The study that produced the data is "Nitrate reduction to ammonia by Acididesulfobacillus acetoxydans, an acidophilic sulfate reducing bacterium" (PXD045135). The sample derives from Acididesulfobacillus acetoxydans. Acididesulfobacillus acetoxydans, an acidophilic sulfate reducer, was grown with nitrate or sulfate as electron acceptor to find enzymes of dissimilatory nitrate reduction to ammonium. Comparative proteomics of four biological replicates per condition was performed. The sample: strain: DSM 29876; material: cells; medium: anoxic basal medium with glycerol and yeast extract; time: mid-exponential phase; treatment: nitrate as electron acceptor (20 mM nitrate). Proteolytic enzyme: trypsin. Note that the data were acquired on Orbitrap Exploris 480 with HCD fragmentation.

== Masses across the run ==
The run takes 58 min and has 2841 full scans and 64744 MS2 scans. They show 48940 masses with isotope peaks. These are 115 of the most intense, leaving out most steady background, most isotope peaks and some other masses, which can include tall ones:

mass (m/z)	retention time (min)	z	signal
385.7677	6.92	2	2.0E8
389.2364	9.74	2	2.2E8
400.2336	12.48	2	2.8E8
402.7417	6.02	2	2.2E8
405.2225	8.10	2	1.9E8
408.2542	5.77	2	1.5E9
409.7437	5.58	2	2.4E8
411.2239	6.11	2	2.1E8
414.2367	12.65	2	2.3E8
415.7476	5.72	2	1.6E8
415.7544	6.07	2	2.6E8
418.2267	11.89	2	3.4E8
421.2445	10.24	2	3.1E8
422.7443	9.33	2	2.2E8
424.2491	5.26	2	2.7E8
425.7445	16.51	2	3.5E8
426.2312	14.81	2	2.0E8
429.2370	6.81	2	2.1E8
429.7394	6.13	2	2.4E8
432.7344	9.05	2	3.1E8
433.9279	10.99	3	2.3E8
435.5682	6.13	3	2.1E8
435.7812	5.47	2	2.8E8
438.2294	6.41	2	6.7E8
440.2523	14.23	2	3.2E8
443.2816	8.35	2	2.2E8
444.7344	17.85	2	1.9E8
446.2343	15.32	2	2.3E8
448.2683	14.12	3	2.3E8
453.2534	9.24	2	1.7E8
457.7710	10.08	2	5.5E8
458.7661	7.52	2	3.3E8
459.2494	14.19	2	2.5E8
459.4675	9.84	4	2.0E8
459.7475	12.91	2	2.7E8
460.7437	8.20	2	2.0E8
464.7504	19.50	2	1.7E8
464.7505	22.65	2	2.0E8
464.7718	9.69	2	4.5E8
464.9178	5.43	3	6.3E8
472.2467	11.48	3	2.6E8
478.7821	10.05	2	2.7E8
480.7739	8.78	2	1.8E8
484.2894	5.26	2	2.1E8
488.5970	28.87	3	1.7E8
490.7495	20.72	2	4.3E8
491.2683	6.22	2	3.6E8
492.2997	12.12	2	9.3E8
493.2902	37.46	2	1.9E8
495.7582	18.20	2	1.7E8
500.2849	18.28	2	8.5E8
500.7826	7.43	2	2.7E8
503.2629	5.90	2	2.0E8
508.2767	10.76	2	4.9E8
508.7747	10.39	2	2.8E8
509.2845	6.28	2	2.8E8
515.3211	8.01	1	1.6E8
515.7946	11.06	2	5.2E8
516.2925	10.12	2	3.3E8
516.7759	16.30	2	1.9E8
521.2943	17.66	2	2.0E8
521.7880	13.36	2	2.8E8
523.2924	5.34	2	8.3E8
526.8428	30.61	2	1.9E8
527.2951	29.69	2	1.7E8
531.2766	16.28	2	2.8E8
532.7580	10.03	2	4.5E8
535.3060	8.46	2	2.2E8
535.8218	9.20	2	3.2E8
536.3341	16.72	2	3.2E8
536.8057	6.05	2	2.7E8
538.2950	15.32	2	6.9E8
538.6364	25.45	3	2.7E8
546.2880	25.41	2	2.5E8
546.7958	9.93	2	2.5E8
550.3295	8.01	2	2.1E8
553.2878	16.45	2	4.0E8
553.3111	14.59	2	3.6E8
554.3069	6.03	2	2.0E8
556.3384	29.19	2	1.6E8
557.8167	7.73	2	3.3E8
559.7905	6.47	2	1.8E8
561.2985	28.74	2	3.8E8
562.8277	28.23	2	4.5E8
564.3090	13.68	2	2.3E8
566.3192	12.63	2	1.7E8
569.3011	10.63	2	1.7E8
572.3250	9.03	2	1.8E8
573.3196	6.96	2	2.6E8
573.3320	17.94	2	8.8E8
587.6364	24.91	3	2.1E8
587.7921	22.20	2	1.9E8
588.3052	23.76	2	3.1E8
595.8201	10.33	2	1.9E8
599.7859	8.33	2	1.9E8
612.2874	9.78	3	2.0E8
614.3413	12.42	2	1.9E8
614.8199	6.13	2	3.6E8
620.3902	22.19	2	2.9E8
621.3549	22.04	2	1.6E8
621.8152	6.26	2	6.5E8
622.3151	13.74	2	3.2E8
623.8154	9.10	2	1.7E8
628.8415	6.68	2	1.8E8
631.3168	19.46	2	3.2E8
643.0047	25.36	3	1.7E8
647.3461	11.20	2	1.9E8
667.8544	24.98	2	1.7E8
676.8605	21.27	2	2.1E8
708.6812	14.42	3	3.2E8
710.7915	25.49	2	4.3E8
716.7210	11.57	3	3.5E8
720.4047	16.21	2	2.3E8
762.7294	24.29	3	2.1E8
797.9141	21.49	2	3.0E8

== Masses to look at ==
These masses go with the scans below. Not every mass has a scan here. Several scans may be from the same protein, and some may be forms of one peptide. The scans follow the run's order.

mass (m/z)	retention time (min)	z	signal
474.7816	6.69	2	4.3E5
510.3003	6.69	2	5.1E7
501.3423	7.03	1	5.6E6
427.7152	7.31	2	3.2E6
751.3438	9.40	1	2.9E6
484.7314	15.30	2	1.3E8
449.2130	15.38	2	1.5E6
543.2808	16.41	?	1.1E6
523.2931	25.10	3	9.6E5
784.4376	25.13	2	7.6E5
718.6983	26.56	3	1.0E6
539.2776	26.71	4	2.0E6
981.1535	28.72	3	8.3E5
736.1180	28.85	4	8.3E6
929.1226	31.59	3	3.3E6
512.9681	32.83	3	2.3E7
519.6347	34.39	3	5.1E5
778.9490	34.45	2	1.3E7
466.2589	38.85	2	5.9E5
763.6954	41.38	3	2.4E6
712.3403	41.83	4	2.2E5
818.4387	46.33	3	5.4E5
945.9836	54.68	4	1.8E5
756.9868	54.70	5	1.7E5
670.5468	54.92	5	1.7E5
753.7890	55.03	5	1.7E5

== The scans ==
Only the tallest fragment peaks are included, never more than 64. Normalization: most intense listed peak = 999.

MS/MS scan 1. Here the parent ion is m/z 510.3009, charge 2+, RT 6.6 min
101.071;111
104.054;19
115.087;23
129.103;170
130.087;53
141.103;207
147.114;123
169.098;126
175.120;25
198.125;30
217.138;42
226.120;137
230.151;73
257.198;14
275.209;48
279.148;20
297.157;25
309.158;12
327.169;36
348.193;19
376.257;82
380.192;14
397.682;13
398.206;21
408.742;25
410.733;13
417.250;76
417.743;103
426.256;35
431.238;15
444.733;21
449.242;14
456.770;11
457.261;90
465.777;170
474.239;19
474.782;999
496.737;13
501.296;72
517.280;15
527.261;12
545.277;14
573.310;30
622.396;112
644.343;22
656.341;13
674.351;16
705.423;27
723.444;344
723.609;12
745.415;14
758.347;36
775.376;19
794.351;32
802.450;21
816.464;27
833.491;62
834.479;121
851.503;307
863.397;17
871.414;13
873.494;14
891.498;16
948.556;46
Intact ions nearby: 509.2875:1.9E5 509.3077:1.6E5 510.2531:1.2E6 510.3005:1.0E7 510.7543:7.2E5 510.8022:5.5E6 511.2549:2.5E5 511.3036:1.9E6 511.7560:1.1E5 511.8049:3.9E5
Ion assignments:
m/z 101.071: immonium Q
m/z 129.103: y1-H2O
m/z 130.087: y1-NH3
m/z 141.103: a2
m/z 147.114: y1
m/z 169.098: b2
m/z 198.125: internal PQ-CO
m/z 226.120: internal PQ
m/z 230.151: internal TK
m/z 257.198: y2-H2O
m/z 275.209: y2
m/z 279.148: b3-H2O
m/z 297.157: b3
m/z 309.158: internal PQT-H2O
m/z 327.169: internal PQT
m/z 348.193: internal TFV
m/z 376.257: y3
m/z 380.192: b4-H2O
m/z 398.206: b4
m/z 417.250: y7-H2O^2
m/z 417.743: y7-NH3^2
m/z 426.256: y7^2
m/z 449.242: internal TFVT
m/z 465.777: y8-H2O^2
m/z 474.239: internal PQTF
m/z 474.782: y8^2
m/z 501.296: parent-H2O^2
m/z 517.280: a5
m/z 527.261: b5-H2O
m/z 545.277: b5
m/z 573.310: internal PQTFV
m/z 622.396: y5
m/z 644.343: b6
m/z 674.351: internal PQTFVT
m/z 723.444: y6
m/z 833.491: y7-H2O
m/z 834.479: y7-NH3
m/z 851.503: y7
m/z 873.494: b8
m/z 948.556: y8
Shortlist:
  APQTFVTKK (very strong)

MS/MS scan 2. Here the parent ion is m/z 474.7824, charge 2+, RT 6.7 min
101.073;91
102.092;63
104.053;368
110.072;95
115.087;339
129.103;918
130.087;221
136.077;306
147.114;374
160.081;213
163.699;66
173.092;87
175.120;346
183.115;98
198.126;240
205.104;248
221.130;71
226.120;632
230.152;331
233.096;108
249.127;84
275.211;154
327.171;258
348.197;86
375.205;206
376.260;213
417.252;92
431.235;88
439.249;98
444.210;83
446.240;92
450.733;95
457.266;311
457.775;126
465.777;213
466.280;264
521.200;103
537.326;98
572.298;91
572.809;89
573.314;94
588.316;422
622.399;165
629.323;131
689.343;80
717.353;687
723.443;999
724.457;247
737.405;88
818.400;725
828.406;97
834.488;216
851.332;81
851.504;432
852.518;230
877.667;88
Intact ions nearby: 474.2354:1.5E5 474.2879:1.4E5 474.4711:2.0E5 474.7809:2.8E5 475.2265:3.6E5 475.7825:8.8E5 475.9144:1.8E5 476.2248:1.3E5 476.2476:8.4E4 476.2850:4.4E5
Relative to scan 1, this peptide measures about 71.04 Da lighter. The two peak together, so the shorter may have broken off the longer in the ion source. Shared peaks include that scan's y1, y2, y3, y5, y6 and y7. Moved by the same mass: scan 1's b3 to 226.120 (b2 here), b4 to 327.171 (b3 here), b6 to 573.314 (b5 here).
Ion assignments:
m/z 101.073: immonium Q
m/z 129.103: y1-H2O
m/z 130.087: y1-NH3
m/z 147.114: y1
m/z 198.126: a2
m/z 226.120: b2
m/z 275.211: y2
m/z 327.171: b3
m/z 348.197: internal TFV
m/z 376.260: y3
m/z 417.252: y7-H2O^2
m/z 465.777: parent-H2O^2
m/z 466.280: parent-NH3^2
m/z 573.314: b5
m/z 622.399: y5
m/z 723.443: y6
m/z 834.488: y7-NH3
m/z 851.504: y7
Shortlist:
  PQTFVTKK (very strong)

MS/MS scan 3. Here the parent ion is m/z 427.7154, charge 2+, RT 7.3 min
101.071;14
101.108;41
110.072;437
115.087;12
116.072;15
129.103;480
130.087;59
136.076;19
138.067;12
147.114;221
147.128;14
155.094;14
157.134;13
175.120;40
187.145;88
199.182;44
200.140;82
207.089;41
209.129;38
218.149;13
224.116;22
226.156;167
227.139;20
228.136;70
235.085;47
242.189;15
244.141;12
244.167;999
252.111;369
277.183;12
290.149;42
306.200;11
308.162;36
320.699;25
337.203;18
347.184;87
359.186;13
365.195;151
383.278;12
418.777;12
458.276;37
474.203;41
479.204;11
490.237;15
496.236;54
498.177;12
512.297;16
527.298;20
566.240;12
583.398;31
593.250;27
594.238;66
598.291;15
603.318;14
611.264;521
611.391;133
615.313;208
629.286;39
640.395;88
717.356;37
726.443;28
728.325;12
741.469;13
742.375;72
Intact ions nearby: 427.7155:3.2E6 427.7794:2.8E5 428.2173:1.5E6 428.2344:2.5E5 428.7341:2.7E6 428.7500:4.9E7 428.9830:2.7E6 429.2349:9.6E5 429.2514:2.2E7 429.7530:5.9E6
Ion assignments:
m/z 101.108: immonium K
m/z 110.072: immonium H
m/z 129.103: y1-H2O
m/z 130.087: y1-NH3
m/z 147.114: y1
m/z 200.140: internal NI-CO
m/z 224.116: a2
m/z 226.156: y2-H2O
m/z 227.139: y2-NH3
m/z 228.136: internal NI
m/z 235.085: b2-NH3
m/z 244.167: y2
m/z 252.111: b2
m/z 337.203: a3
m/z 347.184: b3-H2O
m/z 359.186: y6^2
m/z 365.195: b3
m/z 474.203: internal NIMD
m/z 479.204: b4-NH3
m/z 490.237: y4
m/z 496.236: b4
m/z 593.250: b5-H2O
m/z 594.238: b5-NH3
m/z 603.318: y5
m/z 611.264: b5
Shortlist:
  HNIMDPK (very strong)

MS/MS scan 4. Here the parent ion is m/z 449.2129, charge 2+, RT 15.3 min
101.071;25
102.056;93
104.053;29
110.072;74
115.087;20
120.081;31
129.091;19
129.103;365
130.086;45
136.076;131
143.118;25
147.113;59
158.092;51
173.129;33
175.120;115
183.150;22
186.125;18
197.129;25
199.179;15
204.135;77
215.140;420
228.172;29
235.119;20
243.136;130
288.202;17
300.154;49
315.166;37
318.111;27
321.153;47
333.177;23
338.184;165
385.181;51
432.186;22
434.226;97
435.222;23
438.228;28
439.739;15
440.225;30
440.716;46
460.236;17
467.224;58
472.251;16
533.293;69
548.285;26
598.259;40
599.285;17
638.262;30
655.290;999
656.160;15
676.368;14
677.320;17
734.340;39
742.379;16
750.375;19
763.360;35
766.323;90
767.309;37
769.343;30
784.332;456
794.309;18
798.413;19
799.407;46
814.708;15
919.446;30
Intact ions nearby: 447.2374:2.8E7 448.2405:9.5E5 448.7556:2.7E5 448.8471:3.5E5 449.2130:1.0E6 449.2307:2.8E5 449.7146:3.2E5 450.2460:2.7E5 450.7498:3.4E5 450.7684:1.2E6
Ion assignments:
m/z 102.056: immonium E
m/z 104.053: immonium M
m/z 136.076: immonium Y
m/z 158.092: y1-NH3
m/z 175.120: y1
m/z 215.140: a2
m/z 243.136: b2
m/z 300.154: b3
m/z 318.111: internal EGM
m/z 321.153: y2-NH3
m/z 338.184: y2
m/z 467.224: y3
m/z 598.259: y4
m/z 638.262: y5-NH3
m/z 655.290: y5
m/z 766.323: y6-H2O
m/z 767.309: y6-NH3
m/z 784.332: y6
Shortlist:
  LEGMEYR (very strong)

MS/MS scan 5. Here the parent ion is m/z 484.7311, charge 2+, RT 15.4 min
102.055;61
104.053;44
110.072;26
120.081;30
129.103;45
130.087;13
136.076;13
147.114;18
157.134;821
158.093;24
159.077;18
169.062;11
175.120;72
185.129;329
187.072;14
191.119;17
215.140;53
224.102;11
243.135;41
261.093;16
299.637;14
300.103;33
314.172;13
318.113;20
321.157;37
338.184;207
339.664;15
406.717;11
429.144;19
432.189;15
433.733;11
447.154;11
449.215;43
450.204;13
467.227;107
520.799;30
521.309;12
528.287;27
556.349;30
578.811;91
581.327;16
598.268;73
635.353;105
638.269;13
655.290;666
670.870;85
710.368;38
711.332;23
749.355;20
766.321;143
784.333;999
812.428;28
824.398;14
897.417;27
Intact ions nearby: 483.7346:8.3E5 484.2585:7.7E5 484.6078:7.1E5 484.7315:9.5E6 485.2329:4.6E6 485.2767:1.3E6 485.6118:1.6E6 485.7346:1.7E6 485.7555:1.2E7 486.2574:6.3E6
Against scan 4, this peptide measures about 71.04 Da heavier. Shared peaks include that scan's y1, y2, y3, y4, y5 and y6. Shifted by that mass: that scan's b2 to 314.172 (b3 here).
Ion assignments:
m/z 102.055: immonium E
m/z 104.053: immonium M
m/z 136.076: immonium Y
m/z 157.134: a2
m/z 158.093: y1-NH3
m/z 159.077: internal EG-CO
m/z 169.062: internal EG-H2O
m/z 175.120: y1
m/z 185.129: b2
m/z 187.072: internal EG
m/z 215.140: internal LE-CO
m/z 243.135: internal LE
m/z 261.093: internal ME
m/z 299.637: y4^2
m/z 300.103: internal EGM-H2O
m/z 314.172: b3
m/z 318.113: internal EGM
m/z 321.157: y2-NH3
m/z 338.184: y2
m/z 447.154: internal EGME
m/z 449.215: y7^2
m/z 450.204: y3-NH3
m/z 467.227: y3
m/z 598.268: y4
m/z 638.269: y5-NH3
m/z 655.290: y5
m/z 766.321: y6-H2O
m/z 784.333: y6
m/z 897.417: y7
Shortlist:
  ALEGMEYR (very strong)

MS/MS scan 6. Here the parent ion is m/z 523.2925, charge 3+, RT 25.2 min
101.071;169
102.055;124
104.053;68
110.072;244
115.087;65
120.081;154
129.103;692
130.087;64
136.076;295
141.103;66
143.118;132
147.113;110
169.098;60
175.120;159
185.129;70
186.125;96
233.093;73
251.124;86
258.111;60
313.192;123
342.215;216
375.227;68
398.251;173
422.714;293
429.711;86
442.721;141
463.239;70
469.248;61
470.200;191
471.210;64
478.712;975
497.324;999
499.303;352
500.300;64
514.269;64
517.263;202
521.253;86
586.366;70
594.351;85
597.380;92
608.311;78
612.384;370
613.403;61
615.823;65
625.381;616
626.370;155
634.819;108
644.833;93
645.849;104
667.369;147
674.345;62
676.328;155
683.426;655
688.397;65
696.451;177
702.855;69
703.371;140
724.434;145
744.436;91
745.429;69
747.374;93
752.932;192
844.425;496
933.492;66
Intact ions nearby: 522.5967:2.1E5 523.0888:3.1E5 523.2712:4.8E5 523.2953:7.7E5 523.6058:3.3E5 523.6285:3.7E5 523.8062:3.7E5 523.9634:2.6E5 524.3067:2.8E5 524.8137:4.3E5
Ion assignments:
m/z 101.071: immonium Q
m/z 102.055: immonium E
m/z 129.103: y1-H2O
m/z 130.087: y1-NH3
m/z 147.113: y1
m/z 313.192: b6^2
m/z 375.227: y3
m/z 398.251: b4
m/z 422.714: y7^2
m/z 463.239: y8-H2O^2
m/z 497.324: b5
m/z 597.380: a6
m/z 625.381: b6
m/z 676.328: y5
m/z 696.451: a7
m/z 702.855: b13-NH3^2
m/z 724.434: b7
m/z 747.374: y6
m/z 844.425: y7
Shortlist:
  RGIAVQVPAWDVEK (very strong)

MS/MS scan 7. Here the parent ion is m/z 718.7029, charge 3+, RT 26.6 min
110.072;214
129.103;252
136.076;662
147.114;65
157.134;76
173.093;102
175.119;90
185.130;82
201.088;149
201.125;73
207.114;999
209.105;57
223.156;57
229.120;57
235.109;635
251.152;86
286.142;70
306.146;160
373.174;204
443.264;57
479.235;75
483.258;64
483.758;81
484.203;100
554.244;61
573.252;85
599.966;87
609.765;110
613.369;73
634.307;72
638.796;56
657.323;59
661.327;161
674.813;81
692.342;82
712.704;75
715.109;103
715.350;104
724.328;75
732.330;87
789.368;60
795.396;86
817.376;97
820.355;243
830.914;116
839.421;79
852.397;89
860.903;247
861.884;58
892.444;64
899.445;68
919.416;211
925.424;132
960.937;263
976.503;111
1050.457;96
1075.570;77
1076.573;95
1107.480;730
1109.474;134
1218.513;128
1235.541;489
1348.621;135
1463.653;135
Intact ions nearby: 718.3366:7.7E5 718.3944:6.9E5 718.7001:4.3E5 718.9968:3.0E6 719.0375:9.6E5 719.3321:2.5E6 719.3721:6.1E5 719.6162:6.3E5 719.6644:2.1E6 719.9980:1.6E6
Ion assignments:
m/z 110.072: immonium H
m/z 157.134: a2
m/z 175.119: y1
m/z 185.130: b2
m/z 479.235: y8^2
m/z 638.796: y11^2
m/z 657.323: y18^3
m/z 692.342: y6
m/z 712.704: parent-H2O^3
m/z 795.396: y14^2
m/z 830.914: y15^2
m/z 899.445: y16^2
Shortlist:
  ALATHALSIFGDHQDVMATR (strong)

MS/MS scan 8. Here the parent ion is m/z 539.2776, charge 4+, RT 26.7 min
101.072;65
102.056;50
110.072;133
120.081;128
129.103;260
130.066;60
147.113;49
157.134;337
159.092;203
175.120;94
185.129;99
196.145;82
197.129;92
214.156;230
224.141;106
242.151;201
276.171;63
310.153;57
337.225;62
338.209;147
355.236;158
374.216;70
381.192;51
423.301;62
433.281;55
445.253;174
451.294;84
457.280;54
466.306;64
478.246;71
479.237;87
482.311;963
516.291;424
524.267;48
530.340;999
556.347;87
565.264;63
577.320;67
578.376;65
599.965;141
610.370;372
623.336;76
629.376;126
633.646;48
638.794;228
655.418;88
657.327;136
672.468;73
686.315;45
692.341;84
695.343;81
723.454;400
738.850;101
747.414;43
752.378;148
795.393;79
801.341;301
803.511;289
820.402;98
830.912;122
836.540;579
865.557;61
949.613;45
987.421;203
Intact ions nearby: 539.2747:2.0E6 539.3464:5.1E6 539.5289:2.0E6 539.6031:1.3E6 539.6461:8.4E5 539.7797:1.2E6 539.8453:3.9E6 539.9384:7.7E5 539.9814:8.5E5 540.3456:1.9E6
The same neutral mass as scan 7, in a different charge state and at about the same time. Recurring here: that scan's b2, y1, y6, y8^2, y11^2, y14^2, y15^2 and y18^3.
Ion assignments:
m/z 101.072: immonium Q
m/z 110.072: immonium H
m/z 120.081: immonium F
m/z 157.134: a2
m/z 175.120: y1
m/z 185.129: b2
m/z 276.171: y2
m/z 310.153: internal ATH
m/z 374.216: b8-H2O^2
m/z 381.192: internal ATHA
m/z 478.246: y4
m/z 479.237: y8^2
m/z 565.264: y10^2
m/z 577.320: y5
m/z 599.965: y16^3
m/z 633.646: y17^3
m/z 638.794: y11^2
m/z 657.327: y18^3
m/z 692.341: y6
m/z 695.343: y12^2
m/z 738.850: y13^2
m/z 747.414: b8-H2O
m/z 795.393: y14^2
m/z 820.402: y7
m/z 830.912: y15^2
Shortlist:
  ALATHALSIFGDHQDVMATR (very strong)
Looks chimeric with: RYFGVEPLVVGPGVK [z=3] - y1 147.113, y5 457.280, b4 524.267, y6 556.347, b5 623.336, y7 655.418, b6 752.378, y9 865.557

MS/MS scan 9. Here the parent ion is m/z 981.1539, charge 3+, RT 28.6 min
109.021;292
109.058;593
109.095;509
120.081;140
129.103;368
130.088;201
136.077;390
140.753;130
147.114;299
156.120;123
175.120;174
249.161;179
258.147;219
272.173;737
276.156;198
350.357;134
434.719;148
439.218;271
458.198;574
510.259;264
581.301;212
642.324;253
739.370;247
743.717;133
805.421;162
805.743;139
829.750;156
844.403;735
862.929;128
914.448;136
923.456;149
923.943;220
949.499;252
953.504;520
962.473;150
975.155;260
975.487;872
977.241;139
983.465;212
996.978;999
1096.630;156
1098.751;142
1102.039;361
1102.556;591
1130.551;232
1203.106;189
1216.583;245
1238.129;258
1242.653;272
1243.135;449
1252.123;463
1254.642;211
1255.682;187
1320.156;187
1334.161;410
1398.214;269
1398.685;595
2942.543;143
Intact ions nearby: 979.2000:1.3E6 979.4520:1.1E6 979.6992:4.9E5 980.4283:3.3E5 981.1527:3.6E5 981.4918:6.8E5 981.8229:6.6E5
Ion assignments:
m/z 120.081: immonium F
m/z 129.103: y1-H2O
m/z 130.088: y1-NH3
m/z 136.077: immonium Y
m/z 147.114: y1
m/z 258.147: y2-H2O
m/z 276.156: y2
m/z 439.218: y3
m/z 458.198: b4
m/z 510.259: y4
m/z 581.301: y5
m/z 642.324: b6
m/z 739.370: b7
m/z 844.403: b16^2
m/z 914.448: b18-H2O^2
m/z 923.456: b18^2
m/z 949.499: y9
m/z 975.155: parent-H2O^3
m/z 975.487: parent-NH3^3
m/z 996.978: b19^2
m/z 1102.039: b21^2
m/z 1130.551: b22^2
m/z 1216.583: b24^2
m/z 1252.123: b25^2
m/z 1254.642: y12
m/z 1320.156: y26-NH3^2
Shortlist:
  REGDALPVSAFSGREDGTFPLGTAAYEK (strong)

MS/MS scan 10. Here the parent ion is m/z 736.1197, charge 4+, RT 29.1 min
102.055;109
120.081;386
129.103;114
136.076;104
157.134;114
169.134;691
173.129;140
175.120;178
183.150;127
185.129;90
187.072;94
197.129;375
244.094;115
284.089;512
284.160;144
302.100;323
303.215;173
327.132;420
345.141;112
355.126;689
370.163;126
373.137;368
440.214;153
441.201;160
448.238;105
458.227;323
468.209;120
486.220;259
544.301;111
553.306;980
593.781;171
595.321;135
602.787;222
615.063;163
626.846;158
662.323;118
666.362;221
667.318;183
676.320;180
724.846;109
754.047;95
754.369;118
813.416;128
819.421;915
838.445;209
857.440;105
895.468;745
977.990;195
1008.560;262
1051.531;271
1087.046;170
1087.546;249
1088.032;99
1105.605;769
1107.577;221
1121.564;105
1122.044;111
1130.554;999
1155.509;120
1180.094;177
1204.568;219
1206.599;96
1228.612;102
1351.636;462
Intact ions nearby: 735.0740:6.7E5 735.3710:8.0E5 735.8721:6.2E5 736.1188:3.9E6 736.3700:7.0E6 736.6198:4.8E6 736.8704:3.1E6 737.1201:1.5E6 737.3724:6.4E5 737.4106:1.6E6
Ion assignments:
m/z 102.055: a1
m/z 120.081: immonium F
m/z 136.076: immonium Y
m/z 157.134: internal AL-CO
m/z 169.134: internal PV-CO
m/z 175.120: y1
m/z 185.129: internal AL
m/z 187.072: b2
m/z 197.129: internal PV
m/z 244.094: internal GDA
m/z 284.089: b3-H2O
m/z 284.160: internal PVS
m/z 302.100: b3
m/z 303.215: y2
m/z 345.141: a4
m/z 355.126: b4-H2O
m/z 373.137: b4
m/z 448.238: y8^2
m/z 458.227: a5
m/z 468.209: b5-H2O
m/z 486.220: b5
m/z 544.301: y10-H2O^2
m/z 553.306: y10^2
m/z 595.321: y4
m/z 626.846: y11^2
m/z 666.362: y5
m/z 754.047: y21^3
m/z 819.421: y23^3
m/z 838.445: y7
m/z 895.468: y8
m/z 977.990: y18^2
m/z 1008.560: y9
m/z 1051.531: y19^2
m/z 1087.046: y20^2
m/z 1087.546: y20^2 isotope
m/z 1105.605: y10
m/z 1121.564: y21-H2O^2
m/z 1122.044: y21-NH3^2
m/z 1130.554: y21^2
m/z 1180.094: y22^2
m/z 1228.612: y23^2
Shortlist:
  EGDALPVSAFSGREDGTFPLGTAAYEKR (very strong)

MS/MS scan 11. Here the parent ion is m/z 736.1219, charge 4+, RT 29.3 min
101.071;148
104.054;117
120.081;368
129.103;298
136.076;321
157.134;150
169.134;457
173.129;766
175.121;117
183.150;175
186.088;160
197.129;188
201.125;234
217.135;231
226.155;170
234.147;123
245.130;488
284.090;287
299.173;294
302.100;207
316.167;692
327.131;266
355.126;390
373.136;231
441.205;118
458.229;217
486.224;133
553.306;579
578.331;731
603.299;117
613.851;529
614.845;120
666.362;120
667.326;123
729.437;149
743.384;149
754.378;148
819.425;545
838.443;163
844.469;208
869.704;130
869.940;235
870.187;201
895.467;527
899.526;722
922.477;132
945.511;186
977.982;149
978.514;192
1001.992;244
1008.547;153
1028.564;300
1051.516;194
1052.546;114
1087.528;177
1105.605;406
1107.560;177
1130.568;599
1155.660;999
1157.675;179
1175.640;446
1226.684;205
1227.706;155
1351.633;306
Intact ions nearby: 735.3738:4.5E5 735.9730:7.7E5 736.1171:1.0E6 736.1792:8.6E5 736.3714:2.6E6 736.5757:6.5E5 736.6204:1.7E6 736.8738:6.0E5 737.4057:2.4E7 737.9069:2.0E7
The same precursor as scan 10 and at about the same time. Recurring here: scan 10's y8, y9, y10, y10^2, y18^2, y19^2, y21^2 and y23^3.
Ion assignments:
m/z 120.081: immonium F
m/z 136.076: immonium Y
m/z 175.121: y1
m/z 284.090: b3-H2O
m/z 302.100: b3
m/z 355.126: b4-H2O
m/z 373.136: b4
m/z 458.229: a5
m/z 486.224: b5
m/z 553.306: y10^2
m/z 666.362: y5
m/z 754.378: y14-H2O^2
m/z 819.425: y23^3
m/z 838.443: y7
m/z 895.467: y8
m/z 977.982: y18^2
m/z 1008.547: y9
m/z 1051.516: y19^2
m/z 1105.605: y10
m/z 1130.568: y21^2
Shortlist:
  EGDALPVSAFSGREDGTFPLGTAAYEKR (strong)

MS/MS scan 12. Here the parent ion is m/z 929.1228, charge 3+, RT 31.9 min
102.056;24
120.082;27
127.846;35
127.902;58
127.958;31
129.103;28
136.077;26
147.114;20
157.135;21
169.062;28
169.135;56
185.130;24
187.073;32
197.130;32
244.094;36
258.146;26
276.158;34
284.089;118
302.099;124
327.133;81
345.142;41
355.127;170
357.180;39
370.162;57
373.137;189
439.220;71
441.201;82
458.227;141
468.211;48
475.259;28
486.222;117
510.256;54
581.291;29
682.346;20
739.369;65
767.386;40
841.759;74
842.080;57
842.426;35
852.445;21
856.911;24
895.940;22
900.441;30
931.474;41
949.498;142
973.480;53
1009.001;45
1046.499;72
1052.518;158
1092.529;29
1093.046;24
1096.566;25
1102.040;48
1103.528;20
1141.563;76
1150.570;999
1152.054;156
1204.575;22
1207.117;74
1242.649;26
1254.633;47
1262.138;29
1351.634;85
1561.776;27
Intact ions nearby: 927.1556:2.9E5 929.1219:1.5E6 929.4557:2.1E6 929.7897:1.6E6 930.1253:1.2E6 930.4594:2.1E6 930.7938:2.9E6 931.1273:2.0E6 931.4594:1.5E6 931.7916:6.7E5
Against scan 9, the neutral mass is about 156.09 Da lighter. Shared peaks include scan 9's y1, y2, y3, y4, y5, y9 and y12. Shifted by that mass, divided by the ion's charge: that scan's b4 to 302.099 (b3 here), b6 to 486.222 (b5 here), b22^2 to 1052.518 (b21^2 here).
Ion assignments:
m/z 102.056: a1
m/z 120.082: immonium F
m/z 129.103: y1-H2O
m/z 136.077: immonium Y
m/z 147.114: y1
m/z 157.135: internal AL-CO
m/z 169.062: b2-H2O
m/z 169.135: internal PV-CO
m/z 185.130: internal AL
m/z 187.073: b2
m/z 197.130: internal PV
m/z 244.094: internal GDA
m/z 258.146: y2-H2O
m/z 276.158: y2
m/z 284.089: b3-H2O
m/z 302.099: b3
m/z 345.142: a4
m/z 355.127: b4-H2O
m/z 357.180: internal GDAL
m/z 373.137: b4
m/z 439.220: y3
m/z 458.227: a5
m/z 468.211: b5-H2O
m/z 475.259: y9^2
m/z 486.222: b5
m/z 510.256: y4
m/z 581.291: y5
m/z 682.346: b7
m/z 739.369: y7
m/z 852.445: y8
m/z 931.474: y9-H2O
m/z 949.498: y9
m/z 973.480: y18^2
m/z 1009.001: y19^2
m/z 1052.518: b21^2
m/z 1093.046: y21-H2O^2
m/z 1096.566: y10
m/z 1102.040: y21^2
m/z 1141.563: y22-H2O^2
m/z 1150.570: y22^2
m/z 1207.117: y23^2
m/z 1242.649: y24^2
m/z 1254.633: y12
m/z 1351.634: y13-H2O
Shortlist:
  EGDALPVSAFSGREDGTFPLGTAAYEK (very strong)

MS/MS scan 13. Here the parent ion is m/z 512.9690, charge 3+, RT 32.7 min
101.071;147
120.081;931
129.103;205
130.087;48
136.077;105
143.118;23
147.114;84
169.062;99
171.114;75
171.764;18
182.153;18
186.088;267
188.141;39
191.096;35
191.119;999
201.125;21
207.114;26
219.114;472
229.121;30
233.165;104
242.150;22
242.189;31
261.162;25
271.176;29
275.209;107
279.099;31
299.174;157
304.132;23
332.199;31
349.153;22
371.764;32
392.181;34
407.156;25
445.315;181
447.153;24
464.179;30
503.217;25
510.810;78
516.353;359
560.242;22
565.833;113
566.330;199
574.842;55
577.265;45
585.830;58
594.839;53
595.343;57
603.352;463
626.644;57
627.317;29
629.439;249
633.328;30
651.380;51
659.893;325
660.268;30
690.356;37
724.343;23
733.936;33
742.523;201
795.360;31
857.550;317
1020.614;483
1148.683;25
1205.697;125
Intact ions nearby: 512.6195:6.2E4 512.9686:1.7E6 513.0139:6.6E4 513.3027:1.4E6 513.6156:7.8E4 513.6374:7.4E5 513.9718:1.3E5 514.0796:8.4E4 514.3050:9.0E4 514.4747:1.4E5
Ion assignments:
m/z 101.071: immonium Q
m/z 120.081: immonium F
m/z 129.103: y1-H2O
m/z 130.087: y1-NH3
m/z 136.077: immonium Y
m/z 143.118: internal LG-CO
m/z 147.114: y1
m/z 171.114: internal LG
m/z 186.088: internal GQ
m/z 191.119: a2
m/z 201.125: internal DL-CO
m/z 219.114: b2
m/z 229.121: internal DL
m/z 233.165: internal FL-CO
m/z 242.150: internal LAG
m/z 242.189: internal LK
m/z 261.162: internal FL
m/z 275.209: y2
m/z 279.099: internal YD
m/z 299.174: internal LGQ
m/z 332.199: b3
m/z 349.153: internal GQY
m/z 371.764: y7^2
m/z 392.181: internal YDL
m/z 407.156: internal QYD
m/z 445.315: y4
m/z 464.179: internal GQYD
m/z 510.810: y9^2
m/z 516.353: y5
m/z 565.833: y10-H2O^2
m/z 566.330: y10-NH3^2
m/z 574.842: y10^2
m/z 594.839: y11-NH3^2
m/z 595.343: y11-NH3^2 isotope
m/z 603.352: y11^2
m/z 629.439: y6
m/z 651.380: y12-NH3^2
m/z 659.893: y12^2
m/z 742.523: y7
m/z 857.550: y8
m/z 1020.614: y9
m/z 1148.683: y10
m/z 1205.697: y11
Shortlist:
  AFLGQYDLLAGLKK (very strong)

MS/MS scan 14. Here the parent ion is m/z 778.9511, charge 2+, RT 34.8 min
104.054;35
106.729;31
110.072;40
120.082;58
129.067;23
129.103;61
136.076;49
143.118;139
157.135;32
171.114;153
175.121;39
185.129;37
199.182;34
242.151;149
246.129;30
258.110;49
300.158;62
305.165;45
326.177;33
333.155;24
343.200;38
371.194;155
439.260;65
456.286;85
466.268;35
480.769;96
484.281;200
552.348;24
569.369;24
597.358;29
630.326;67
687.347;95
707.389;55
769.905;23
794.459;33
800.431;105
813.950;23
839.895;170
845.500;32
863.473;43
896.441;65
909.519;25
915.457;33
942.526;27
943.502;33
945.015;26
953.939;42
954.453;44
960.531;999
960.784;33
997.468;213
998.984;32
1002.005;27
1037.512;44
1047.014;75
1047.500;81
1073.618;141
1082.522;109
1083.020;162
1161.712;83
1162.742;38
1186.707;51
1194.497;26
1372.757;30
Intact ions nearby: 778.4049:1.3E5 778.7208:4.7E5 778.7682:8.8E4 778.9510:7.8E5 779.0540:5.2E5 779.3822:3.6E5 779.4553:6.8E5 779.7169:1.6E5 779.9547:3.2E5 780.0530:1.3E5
Ion assignments:
m/z 120.082: immonium F
m/z 129.067: internal AG
m/z 157.135: a2
m/z 175.121: y1
m/z 185.129: b2
m/z 242.151: b3
m/z 258.110: internal AGE
m/z 300.158: internal GEL
m/z 343.200: a4
m/z 371.194: b4
m/z 456.286: a5
m/z 466.268: b5-H2O
m/z 480.769: y9^2
m/z 484.281: b5
m/z 569.369: a6
m/z 597.358: b6
m/z 707.389: y6
m/z 863.473: y8
m/z 942.526: y9-H2O
m/z 943.502: y9-NH3
m/z 960.531: y9
m/z 1073.618: y10
m/z 1186.707: y11
m/z 1372.757: y13
Shortlist:
  IAGELLPGVFQVSAR (very strong)

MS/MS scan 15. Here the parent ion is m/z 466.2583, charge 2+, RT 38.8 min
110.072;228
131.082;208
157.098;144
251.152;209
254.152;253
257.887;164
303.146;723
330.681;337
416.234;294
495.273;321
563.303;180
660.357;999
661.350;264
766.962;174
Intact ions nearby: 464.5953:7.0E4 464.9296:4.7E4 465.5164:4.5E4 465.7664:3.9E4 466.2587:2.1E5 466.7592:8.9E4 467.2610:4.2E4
Ion assignments:
m/z 110.072: immonium H
m/z 131.082: a2
m/z 251.152: internal LH
m/z 254.152: b3-H2O
m/z 303.146: y2
m/z 330.681: y5^2
m/z 416.234: y3
m/z 495.273: internal PFLH
m/z 563.303: y4
m/z 660.357: y5
Shortlist:
  ASLPFLHF (very strong)

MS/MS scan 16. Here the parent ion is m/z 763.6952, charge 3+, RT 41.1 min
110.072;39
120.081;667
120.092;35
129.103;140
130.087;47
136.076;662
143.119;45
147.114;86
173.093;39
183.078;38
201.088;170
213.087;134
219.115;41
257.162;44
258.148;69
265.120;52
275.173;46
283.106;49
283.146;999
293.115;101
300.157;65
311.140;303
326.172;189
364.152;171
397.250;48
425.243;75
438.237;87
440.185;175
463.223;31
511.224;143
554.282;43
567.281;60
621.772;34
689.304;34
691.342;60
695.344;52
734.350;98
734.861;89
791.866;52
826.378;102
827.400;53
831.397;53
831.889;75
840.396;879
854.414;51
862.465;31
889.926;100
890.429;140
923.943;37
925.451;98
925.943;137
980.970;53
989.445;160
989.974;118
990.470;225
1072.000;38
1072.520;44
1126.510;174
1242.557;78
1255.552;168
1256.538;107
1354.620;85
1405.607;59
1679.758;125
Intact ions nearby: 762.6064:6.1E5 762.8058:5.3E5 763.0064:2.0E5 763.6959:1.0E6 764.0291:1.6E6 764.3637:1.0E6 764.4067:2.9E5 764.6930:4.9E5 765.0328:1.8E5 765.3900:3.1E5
Ion assignments:
m/z 110.072: immonium H
m/z 120.081: immonium F
m/z 129.103: y1-H2O
m/z 130.087: y1-NH3
m/z 136.076: immonium Y
m/z 147.114: y1
m/z 173.093: internal EA-CO
m/z 183.078: internal EA-H2O
m/z 201.088: internal EA
m/z 213.087: internal PD
m/z 257.162: y2-H2O
m/z 258.148: y2-NH3
m/z 265.120: internal YE-CO
m/z 275.173: y2
m/z 283.146: a2
m/z 293.115: internal YE
m/z 300.157: internal EAV
m/z 311.140: b2
m/z 326.172: internal PDL
m/z 364.152: internal YEA
m/z 425.243: internal VPDL
m/z 438.237: y3
m/z 440.185: b3
m/z 463.223: internal YEAV
m/z 511.224: b4
m/z 554.282: internal PDLVE
m/z 567.281: y4
m/z 691.342: internal PDLVEH
m/z 695.344: y5
m/z 734.350: y11^2
m/z 791.866: y12^2
m/z 826.378: y6
m/z 831.397: y13-H2O^2
m/z 831.889: y13-NH3^2
m/z 840.396: y13^2
m/z 889.926: y14^2
m/z 890.429: y14^2 isotope
m/z 925.451: y15^2
m/z 980.970: y16-H2O^2
m/z 989.445: y7
m/z 989.974: y16^2
m/z 990.470: y16^2 isotope
m/z 1072.000: b17^2
m/z 1126.510: y8
m/z 1255.552: y9
m/z 1354.620: y10
Shortlist:
  FYEAVPDLVEHYMQEYQK (very strong)

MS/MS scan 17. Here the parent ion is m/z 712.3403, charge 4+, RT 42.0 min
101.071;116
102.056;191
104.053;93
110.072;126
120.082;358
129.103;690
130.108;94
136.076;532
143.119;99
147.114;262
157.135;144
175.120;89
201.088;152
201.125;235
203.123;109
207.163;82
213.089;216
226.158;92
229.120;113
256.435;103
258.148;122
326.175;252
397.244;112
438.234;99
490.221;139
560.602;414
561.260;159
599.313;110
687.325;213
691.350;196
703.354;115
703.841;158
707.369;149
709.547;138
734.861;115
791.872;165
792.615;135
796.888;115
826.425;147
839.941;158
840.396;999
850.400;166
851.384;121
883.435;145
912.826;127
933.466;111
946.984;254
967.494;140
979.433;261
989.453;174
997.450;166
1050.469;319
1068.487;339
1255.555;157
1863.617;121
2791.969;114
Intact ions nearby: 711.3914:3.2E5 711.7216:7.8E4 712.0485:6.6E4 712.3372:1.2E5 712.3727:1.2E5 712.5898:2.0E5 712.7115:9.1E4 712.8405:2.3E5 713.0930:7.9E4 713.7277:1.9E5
Relative to scan 16, the neutral mass is about 557.27 Da heavier. Recurring here: that scan's y1, y3, y7, y9, y12^2 and y13^2. Shifted by that mass: that scan's b3 to 997.450 (b8 here), b4 to 1068.487 (b9 here).
Ion assignments:
m/z 101.071: immonium Q
m/z 102.056: a1
m/z 104.053: immonium M
m/z 110.072: immonium H
m/z 120.082: immonium F
m/z 129.103: y1-H2O
m/z 130.108: y1-H2O isotope
m/z 136.076: immonium Y
m/z 147.114: y1
m/z 201.088: b2
m/z 201.125: internal DL-CO
m/z 213.089: internal PD
m/z 229.120: internal DL
m/z 258.148: y2-NH3
m/z 326.175: internal PDL
m/z 438.234: y3
m/z 490.221: b8-H2O^2
m/z 560.602: y13^3
m/z 687.325: b6-H2O
m/z 691.350: internal PDLVEH
m/z 791.872: y12^2
m/z 840.396: y13^2
m/z 850.400: b7-H2O
m/z 851.384: b7-NH3
m/z 979.433: b8-H2O
m/z 989.453: y7
m/z 997.450: b8
m/z 1050.469: b9-H2O
m/z 1068.487: b9
m/z 1255.555: y9
Shortlist:
  EASNRFYEAVPDLVEHYMQEYQK (strong)

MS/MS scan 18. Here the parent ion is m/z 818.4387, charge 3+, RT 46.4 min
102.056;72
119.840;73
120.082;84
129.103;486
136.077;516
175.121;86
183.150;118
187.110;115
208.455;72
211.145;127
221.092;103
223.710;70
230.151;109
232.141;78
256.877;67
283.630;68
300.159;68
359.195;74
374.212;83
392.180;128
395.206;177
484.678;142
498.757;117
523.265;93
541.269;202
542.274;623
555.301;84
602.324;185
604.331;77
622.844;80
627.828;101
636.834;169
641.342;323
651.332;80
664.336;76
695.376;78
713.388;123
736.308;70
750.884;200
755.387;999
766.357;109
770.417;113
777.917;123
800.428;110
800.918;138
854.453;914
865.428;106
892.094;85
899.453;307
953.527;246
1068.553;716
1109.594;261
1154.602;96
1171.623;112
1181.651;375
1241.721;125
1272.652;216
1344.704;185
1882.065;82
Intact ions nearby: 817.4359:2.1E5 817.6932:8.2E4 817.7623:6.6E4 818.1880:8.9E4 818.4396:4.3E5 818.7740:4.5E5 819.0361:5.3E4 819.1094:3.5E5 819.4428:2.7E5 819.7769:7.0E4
Ion assignments:
m/z 102.056: immonium E
m/z 120.082: immonium F
m/z 136.077: immonium Y
m/z 175.121: y1
m/z 183.150: internal PL-CO
m/z 211.145: internal PL
m/z 221.092: internal YG
m/z 230.151: b2
m/z 232.141: y2
m/z 300.159: internal LGE
m/z 359.195: b3
m/z 374.212: internal PLY
m/z 395.206: y3
m/z 498.757: b10^2
m/z 541.269: internal PGSLGE
m/z 542.274: y4
m/z 555.301: b11^2
m/z 602.324: internal PLYLD
m/z 627.828: b12-H2O^2
m/z 636.834: b12^2
m/z 641.342: y5
m/z 664.336: y11-NH3^2
m/z 695.376: b7-H2O
m/z 713.388: b7
m/z 750.884: b14^2
m/z 755.387: y6
m/z 770.417: b8
m/z 777.917: y13^2
m/z 800.428: b15^2
m/z 854.453: y7
m/z 899.453: b9
m/z 953.527: y8
m/z 1068.553: y9
m/z 1109.594: b11
m/z 1181.651: y10
m/z 1272.652: b12
m/z 1344.704: y11
Shortlist:
  TKEPGSLGEPLYLDVVNVFYGR (very strong)

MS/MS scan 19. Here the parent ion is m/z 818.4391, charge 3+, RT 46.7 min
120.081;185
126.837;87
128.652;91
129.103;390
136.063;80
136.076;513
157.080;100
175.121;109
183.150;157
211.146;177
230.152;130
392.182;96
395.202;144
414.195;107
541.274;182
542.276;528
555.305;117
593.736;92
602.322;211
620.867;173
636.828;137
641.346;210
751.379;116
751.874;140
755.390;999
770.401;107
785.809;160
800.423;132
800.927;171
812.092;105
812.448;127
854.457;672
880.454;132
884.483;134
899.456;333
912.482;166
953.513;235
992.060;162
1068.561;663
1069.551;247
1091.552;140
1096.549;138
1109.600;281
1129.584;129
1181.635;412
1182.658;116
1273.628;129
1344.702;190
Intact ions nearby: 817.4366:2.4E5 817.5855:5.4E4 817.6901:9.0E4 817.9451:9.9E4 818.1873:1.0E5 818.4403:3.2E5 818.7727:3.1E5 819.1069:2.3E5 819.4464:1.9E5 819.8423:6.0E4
Same precursor as scan 18 and at about the same time. Recurring here: that scan's y4, y5, y6, y7, y8, y9, y10 and y11.
Ion assignments:
m/z 120.081: immonium F
m/z 136.076: immonium Y
m/z 175.121: y1
m/z 183.150: internal PL-CO
m/z 211.146: internal PL
m/z 230.152: b2
m/z 392.182: internal YLD
m/z 395.202: y3
m/z 542.276: y4
m/z 555.305: b11^2
m/z 602.322: internal PLYLD
m/z 636.828: b12^2
m/z 641.346: y5
m/z 755.390: y6
m/z 770.401: b8
m/z 800.423: b15^2
m/z 800.927: b15^2 isotope
m/z 854.457: y7
m/z 899.456: b9
m/z 953.513: y8
m/z 1068.561: y9
m/z 1091.552: b11-H2O
m/z 1109.600: b11
m/z 1181.635: y10
m/z 1344.702: y11
Shortlist:
  TKEPGSLGEPLYLDVVNVFYGR (very strong)

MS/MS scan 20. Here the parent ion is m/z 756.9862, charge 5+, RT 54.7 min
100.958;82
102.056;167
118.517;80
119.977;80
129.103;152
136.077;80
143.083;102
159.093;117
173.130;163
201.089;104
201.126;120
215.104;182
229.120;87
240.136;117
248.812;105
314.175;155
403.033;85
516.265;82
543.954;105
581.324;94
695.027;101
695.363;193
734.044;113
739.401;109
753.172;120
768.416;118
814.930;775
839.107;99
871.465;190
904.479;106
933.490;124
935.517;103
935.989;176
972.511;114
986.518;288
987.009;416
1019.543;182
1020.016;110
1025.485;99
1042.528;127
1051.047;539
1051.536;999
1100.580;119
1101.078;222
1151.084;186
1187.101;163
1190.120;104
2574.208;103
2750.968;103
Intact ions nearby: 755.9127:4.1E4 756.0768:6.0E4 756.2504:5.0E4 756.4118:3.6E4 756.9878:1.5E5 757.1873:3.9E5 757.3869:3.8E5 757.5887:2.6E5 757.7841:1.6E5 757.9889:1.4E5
Ion assignments:
m/z 102.056: immonium E
m/z 159.093: immonium W
m/z 215.104: b2
m/z 240.136: internal PAA
m/z 314.175: b3
m/z 581.324: y14^3
m/z 734.044: y18^3
m/z 814.930: y13^2
m/z 871.465: y14^2
m/z 935.989: y15^2
m/z 986.518: y16^2
m/z 1042.528: y17-NH3^2
m/z 1051.047: y17^2
m/z 1100.580: y18^2
m/z 1101.078: y18^2 isotope
m/z 1151.084: y19^2
Shortlist:
  VDVPAAWAGAAEEAAATVETELPAFIRDVHNKM(ox)ER (strong)

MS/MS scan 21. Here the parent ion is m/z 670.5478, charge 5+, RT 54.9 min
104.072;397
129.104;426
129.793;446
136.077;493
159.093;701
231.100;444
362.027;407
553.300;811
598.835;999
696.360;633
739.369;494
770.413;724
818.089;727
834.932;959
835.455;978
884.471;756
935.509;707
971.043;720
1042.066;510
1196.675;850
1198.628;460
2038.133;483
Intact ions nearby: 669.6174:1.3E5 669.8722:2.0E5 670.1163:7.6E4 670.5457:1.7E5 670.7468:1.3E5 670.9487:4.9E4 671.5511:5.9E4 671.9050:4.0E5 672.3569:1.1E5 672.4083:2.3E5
Compared with scan 20, the neutral mass is about 432.19 Da lighter. Moved by the same mass, divided by the ion's charge: scan 20's y13^2 to 598.835 (y10^2 here), y16^2 to 770.413 (y13^2 here), y17^2 to 834.932 (y14^2 here), y18^2 to 884.471 (y15^2 here).
Ion assignments:
m/z 159.093: immonium W
m/z 553.300: b6
m/z 598.835: y10^2
m/z 739.369: b7
m/z 770.413: y13^2
m/z 834.932: y14^2
m/z 884.471: y15^2
m/z 1196.675: y10
Shortlist:
  VDVPAAWAGAAEEAAATVETELPAFIRDVHNK (weak)

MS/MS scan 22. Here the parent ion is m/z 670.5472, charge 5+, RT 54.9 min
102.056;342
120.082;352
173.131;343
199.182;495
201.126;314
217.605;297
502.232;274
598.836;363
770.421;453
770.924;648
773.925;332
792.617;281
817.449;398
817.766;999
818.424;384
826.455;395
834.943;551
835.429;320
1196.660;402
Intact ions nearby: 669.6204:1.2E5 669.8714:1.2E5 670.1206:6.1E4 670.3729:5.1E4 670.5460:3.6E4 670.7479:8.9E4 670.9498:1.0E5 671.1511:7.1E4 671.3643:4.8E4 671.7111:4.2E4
Relative to scan 20, this peptide measures about 432.20 Da lighter. Shifted by that mass, divided by the ion's charge: that scan's y13^2 to 598.836 (y10^2 here), y16^2 to 770.421 (y13^2 here), y17^2 to 834.943 (y14^2 here).
Ion assignments:
m/z 102.056: immonium E
m/z 120.082: immonium F
m/z 598.836: y10^2
m/z 770.421: y13^2
m/z 770.924: y13^2 isotope
m/z 834.943: y14^2
m/z 1196.660: y10
Shortlist:
  VDVPAAWAGAAEEAAATVETELPAFIRDVHNK (weak)

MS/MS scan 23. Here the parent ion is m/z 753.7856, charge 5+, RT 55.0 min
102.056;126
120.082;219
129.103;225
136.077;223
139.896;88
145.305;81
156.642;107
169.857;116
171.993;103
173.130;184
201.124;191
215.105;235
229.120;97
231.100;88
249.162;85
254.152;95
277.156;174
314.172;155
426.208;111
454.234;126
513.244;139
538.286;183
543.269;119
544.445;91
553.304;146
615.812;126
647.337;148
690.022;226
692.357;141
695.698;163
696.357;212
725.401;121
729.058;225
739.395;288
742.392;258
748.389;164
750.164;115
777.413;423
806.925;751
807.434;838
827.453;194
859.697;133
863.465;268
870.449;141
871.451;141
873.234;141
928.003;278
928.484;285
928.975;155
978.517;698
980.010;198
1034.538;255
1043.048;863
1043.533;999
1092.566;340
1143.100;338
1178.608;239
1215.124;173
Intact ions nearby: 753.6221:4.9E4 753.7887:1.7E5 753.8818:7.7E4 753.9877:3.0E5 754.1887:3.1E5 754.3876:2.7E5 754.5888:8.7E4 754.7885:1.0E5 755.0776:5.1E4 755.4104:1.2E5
Compared with scan 20, the neutral mass is about 16.00 Da lighter. Shared peaks include scan 20's b2 and b3. Moved by the same mass, divided by the ion's charge: that scan's y13^2 to 806.925, y14^2 to 863.465, y15^2 to 928.003, y16^2 to 978.517, y17^2 to 1043.048.
Ion assignments:
m/z 102.056: immonium E
m/z 120.082: immonium F
m/z 215.105: b2
m/z 314.172: b3
m/z 538.286: y13^3
m/z 553.304: b6
m/z 695.698: y17^3
m/z 739.395: b7
m/z 750.164: parent-H2O^5
m/z 806.925: y13^2
m/z 863.465: y14^2
m/z 928.003: y15^2
m/z 978.517: y16^2
m/z 1034.538: y17-NH3^2
m/z 1043.048: y17^2
m/z 1092.566: y18^2
m/z 1143.100: y19^2
m/z 1178.608: y20^2
Shortlist:
  VDVPAAWAGAAEEAAATVETELPAFIRDVHNKMER (strong)

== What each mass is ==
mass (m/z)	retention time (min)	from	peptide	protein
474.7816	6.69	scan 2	PQTFVTKK	Pyruvate:ferredoxin oxidoreductase (A0A8S0XVN2)
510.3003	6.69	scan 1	APQTFVTKK	Pyruvate:ferredoxin oxidoreductase (A0A8S0XVN2)
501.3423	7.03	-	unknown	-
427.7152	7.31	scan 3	HNIMDPK	Pyruvate:ferredoxin oxidoreductase (A0A8S0XVN2)
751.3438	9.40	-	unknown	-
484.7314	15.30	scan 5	ALEGMEYR	Pyruvate:ferredoxin oxidoreductase (A0A8S0XVN2)
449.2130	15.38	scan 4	LEGMEYR	Pyruvate:ferredoxin oxidoreductase (A0A8S0XVN2)
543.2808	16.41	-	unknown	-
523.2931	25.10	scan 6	RGIAVQVPAWDVEK	Pyruvate:ferredoxin oxidoreductase (A0A8S0XVN2)
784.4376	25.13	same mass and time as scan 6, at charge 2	RGIAVQVPAWDVEK	Pyruvate:ferredoxin oxidoreductase (A0A8S0XVN2)
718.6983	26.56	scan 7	ALATHALSIFGDHQDVMATR	Pyruvate:ferredoxin oxidoreductase (A0A8S0XVN2)
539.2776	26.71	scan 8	ALATHALSIFGDHQDVMATR	Pyruvate:ferredoxin oxidoreductase (A0A8S0XVN2)
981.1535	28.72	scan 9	REGDALPVSAFSGREDGTFPLGTAAYEK	Pyruvate:ferredoxin oxidoreductase (A0A8S0XVN2)
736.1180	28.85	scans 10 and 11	EGDALPVSAFSGREDGTFPLGTAAYEKR	Pyruvate:ferredoxin oxidoreductase (A0A8S0XVN2)
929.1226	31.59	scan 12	EGDALPVSAFSGREDGTFPLGTAAYEK	Pyruvate:ferredoxin oxidoreductase (A0A8S0XVN2)
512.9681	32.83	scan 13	AFLGQYDLLAGLKK	Pyruvate:ferredoxin oxidoreductase (A0A8S0XVN2)
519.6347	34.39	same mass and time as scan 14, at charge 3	IAGELLPGVFQVSAR	Pyruvate:ferredoxin oxidoreductase (A0A8S0XVN2)
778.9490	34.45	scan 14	IAGELLPGVFQVSAR	Pyruvate:ferredoxin oxidoreductase (A0A8S0XVN2)
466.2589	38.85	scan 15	ASLPFLHF	Pyruvate:ferredoxin oxidoreductase (A0A8S0XVN2)
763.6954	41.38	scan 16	FYEAVPDLVEHYMQEYQK	Pyruvate:ferredoxin oxidoreductase (A0A8S0XVN2)
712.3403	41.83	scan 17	EASNRFYEAVPDLVEHYMQEYQK	Pyruvate:ferredoxin oxidoreductase (A0A8S0XVN2)
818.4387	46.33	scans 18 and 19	TKEPGSLGEPLYLDVVNVFYGR	Pyruvate:ferredoxin oxidoreductase (A0A8S0XVN2)
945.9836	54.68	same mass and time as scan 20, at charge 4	VDVPAAWAGAAEEAAATVETELPAFIRDVHNKM(ox)ER	Pyruvate:ferredoxin oxidoreductase (A0A8S0XVN2)
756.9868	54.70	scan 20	VDVPAAWAGAAEEAAATVETELPAFIRDVHNKM(ox)ER	Pyruvate:ferredoxin oxidoreductase (A0A8S0XVN2)
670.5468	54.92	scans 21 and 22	VDVPAAWAGAAEEAAATVETELPAFIRDVHNK (uncertain)	Pyruvate:ferredoxin oxidoreductase (A0A8S0XVN2), if the peptide is right
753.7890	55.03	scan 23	VDVPAAWAGAAEEAAATVETELPAFIRDVHNKMER	Pyruvate:ferredoxin oxidoreductase (A0A8S0XVN2)

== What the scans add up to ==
- Scans 1, 2, 3, 4, 5, 6, 7, 8, 9, 10, 11, 12, 13, 14, 15, 16, 17, 18, 19, 20 and 23: 17 peptides of Pyruvate:ferredoxin oxidoreductase (DEACI_1060, A0A8S0XVN2). These scans cover residues 100-134, 163-170, 230-252, 330-351, 492-505, 614-690, 719-727, 732-739 and 790-796 of its 1178 residues. Scans 21 and 22 may belong here too.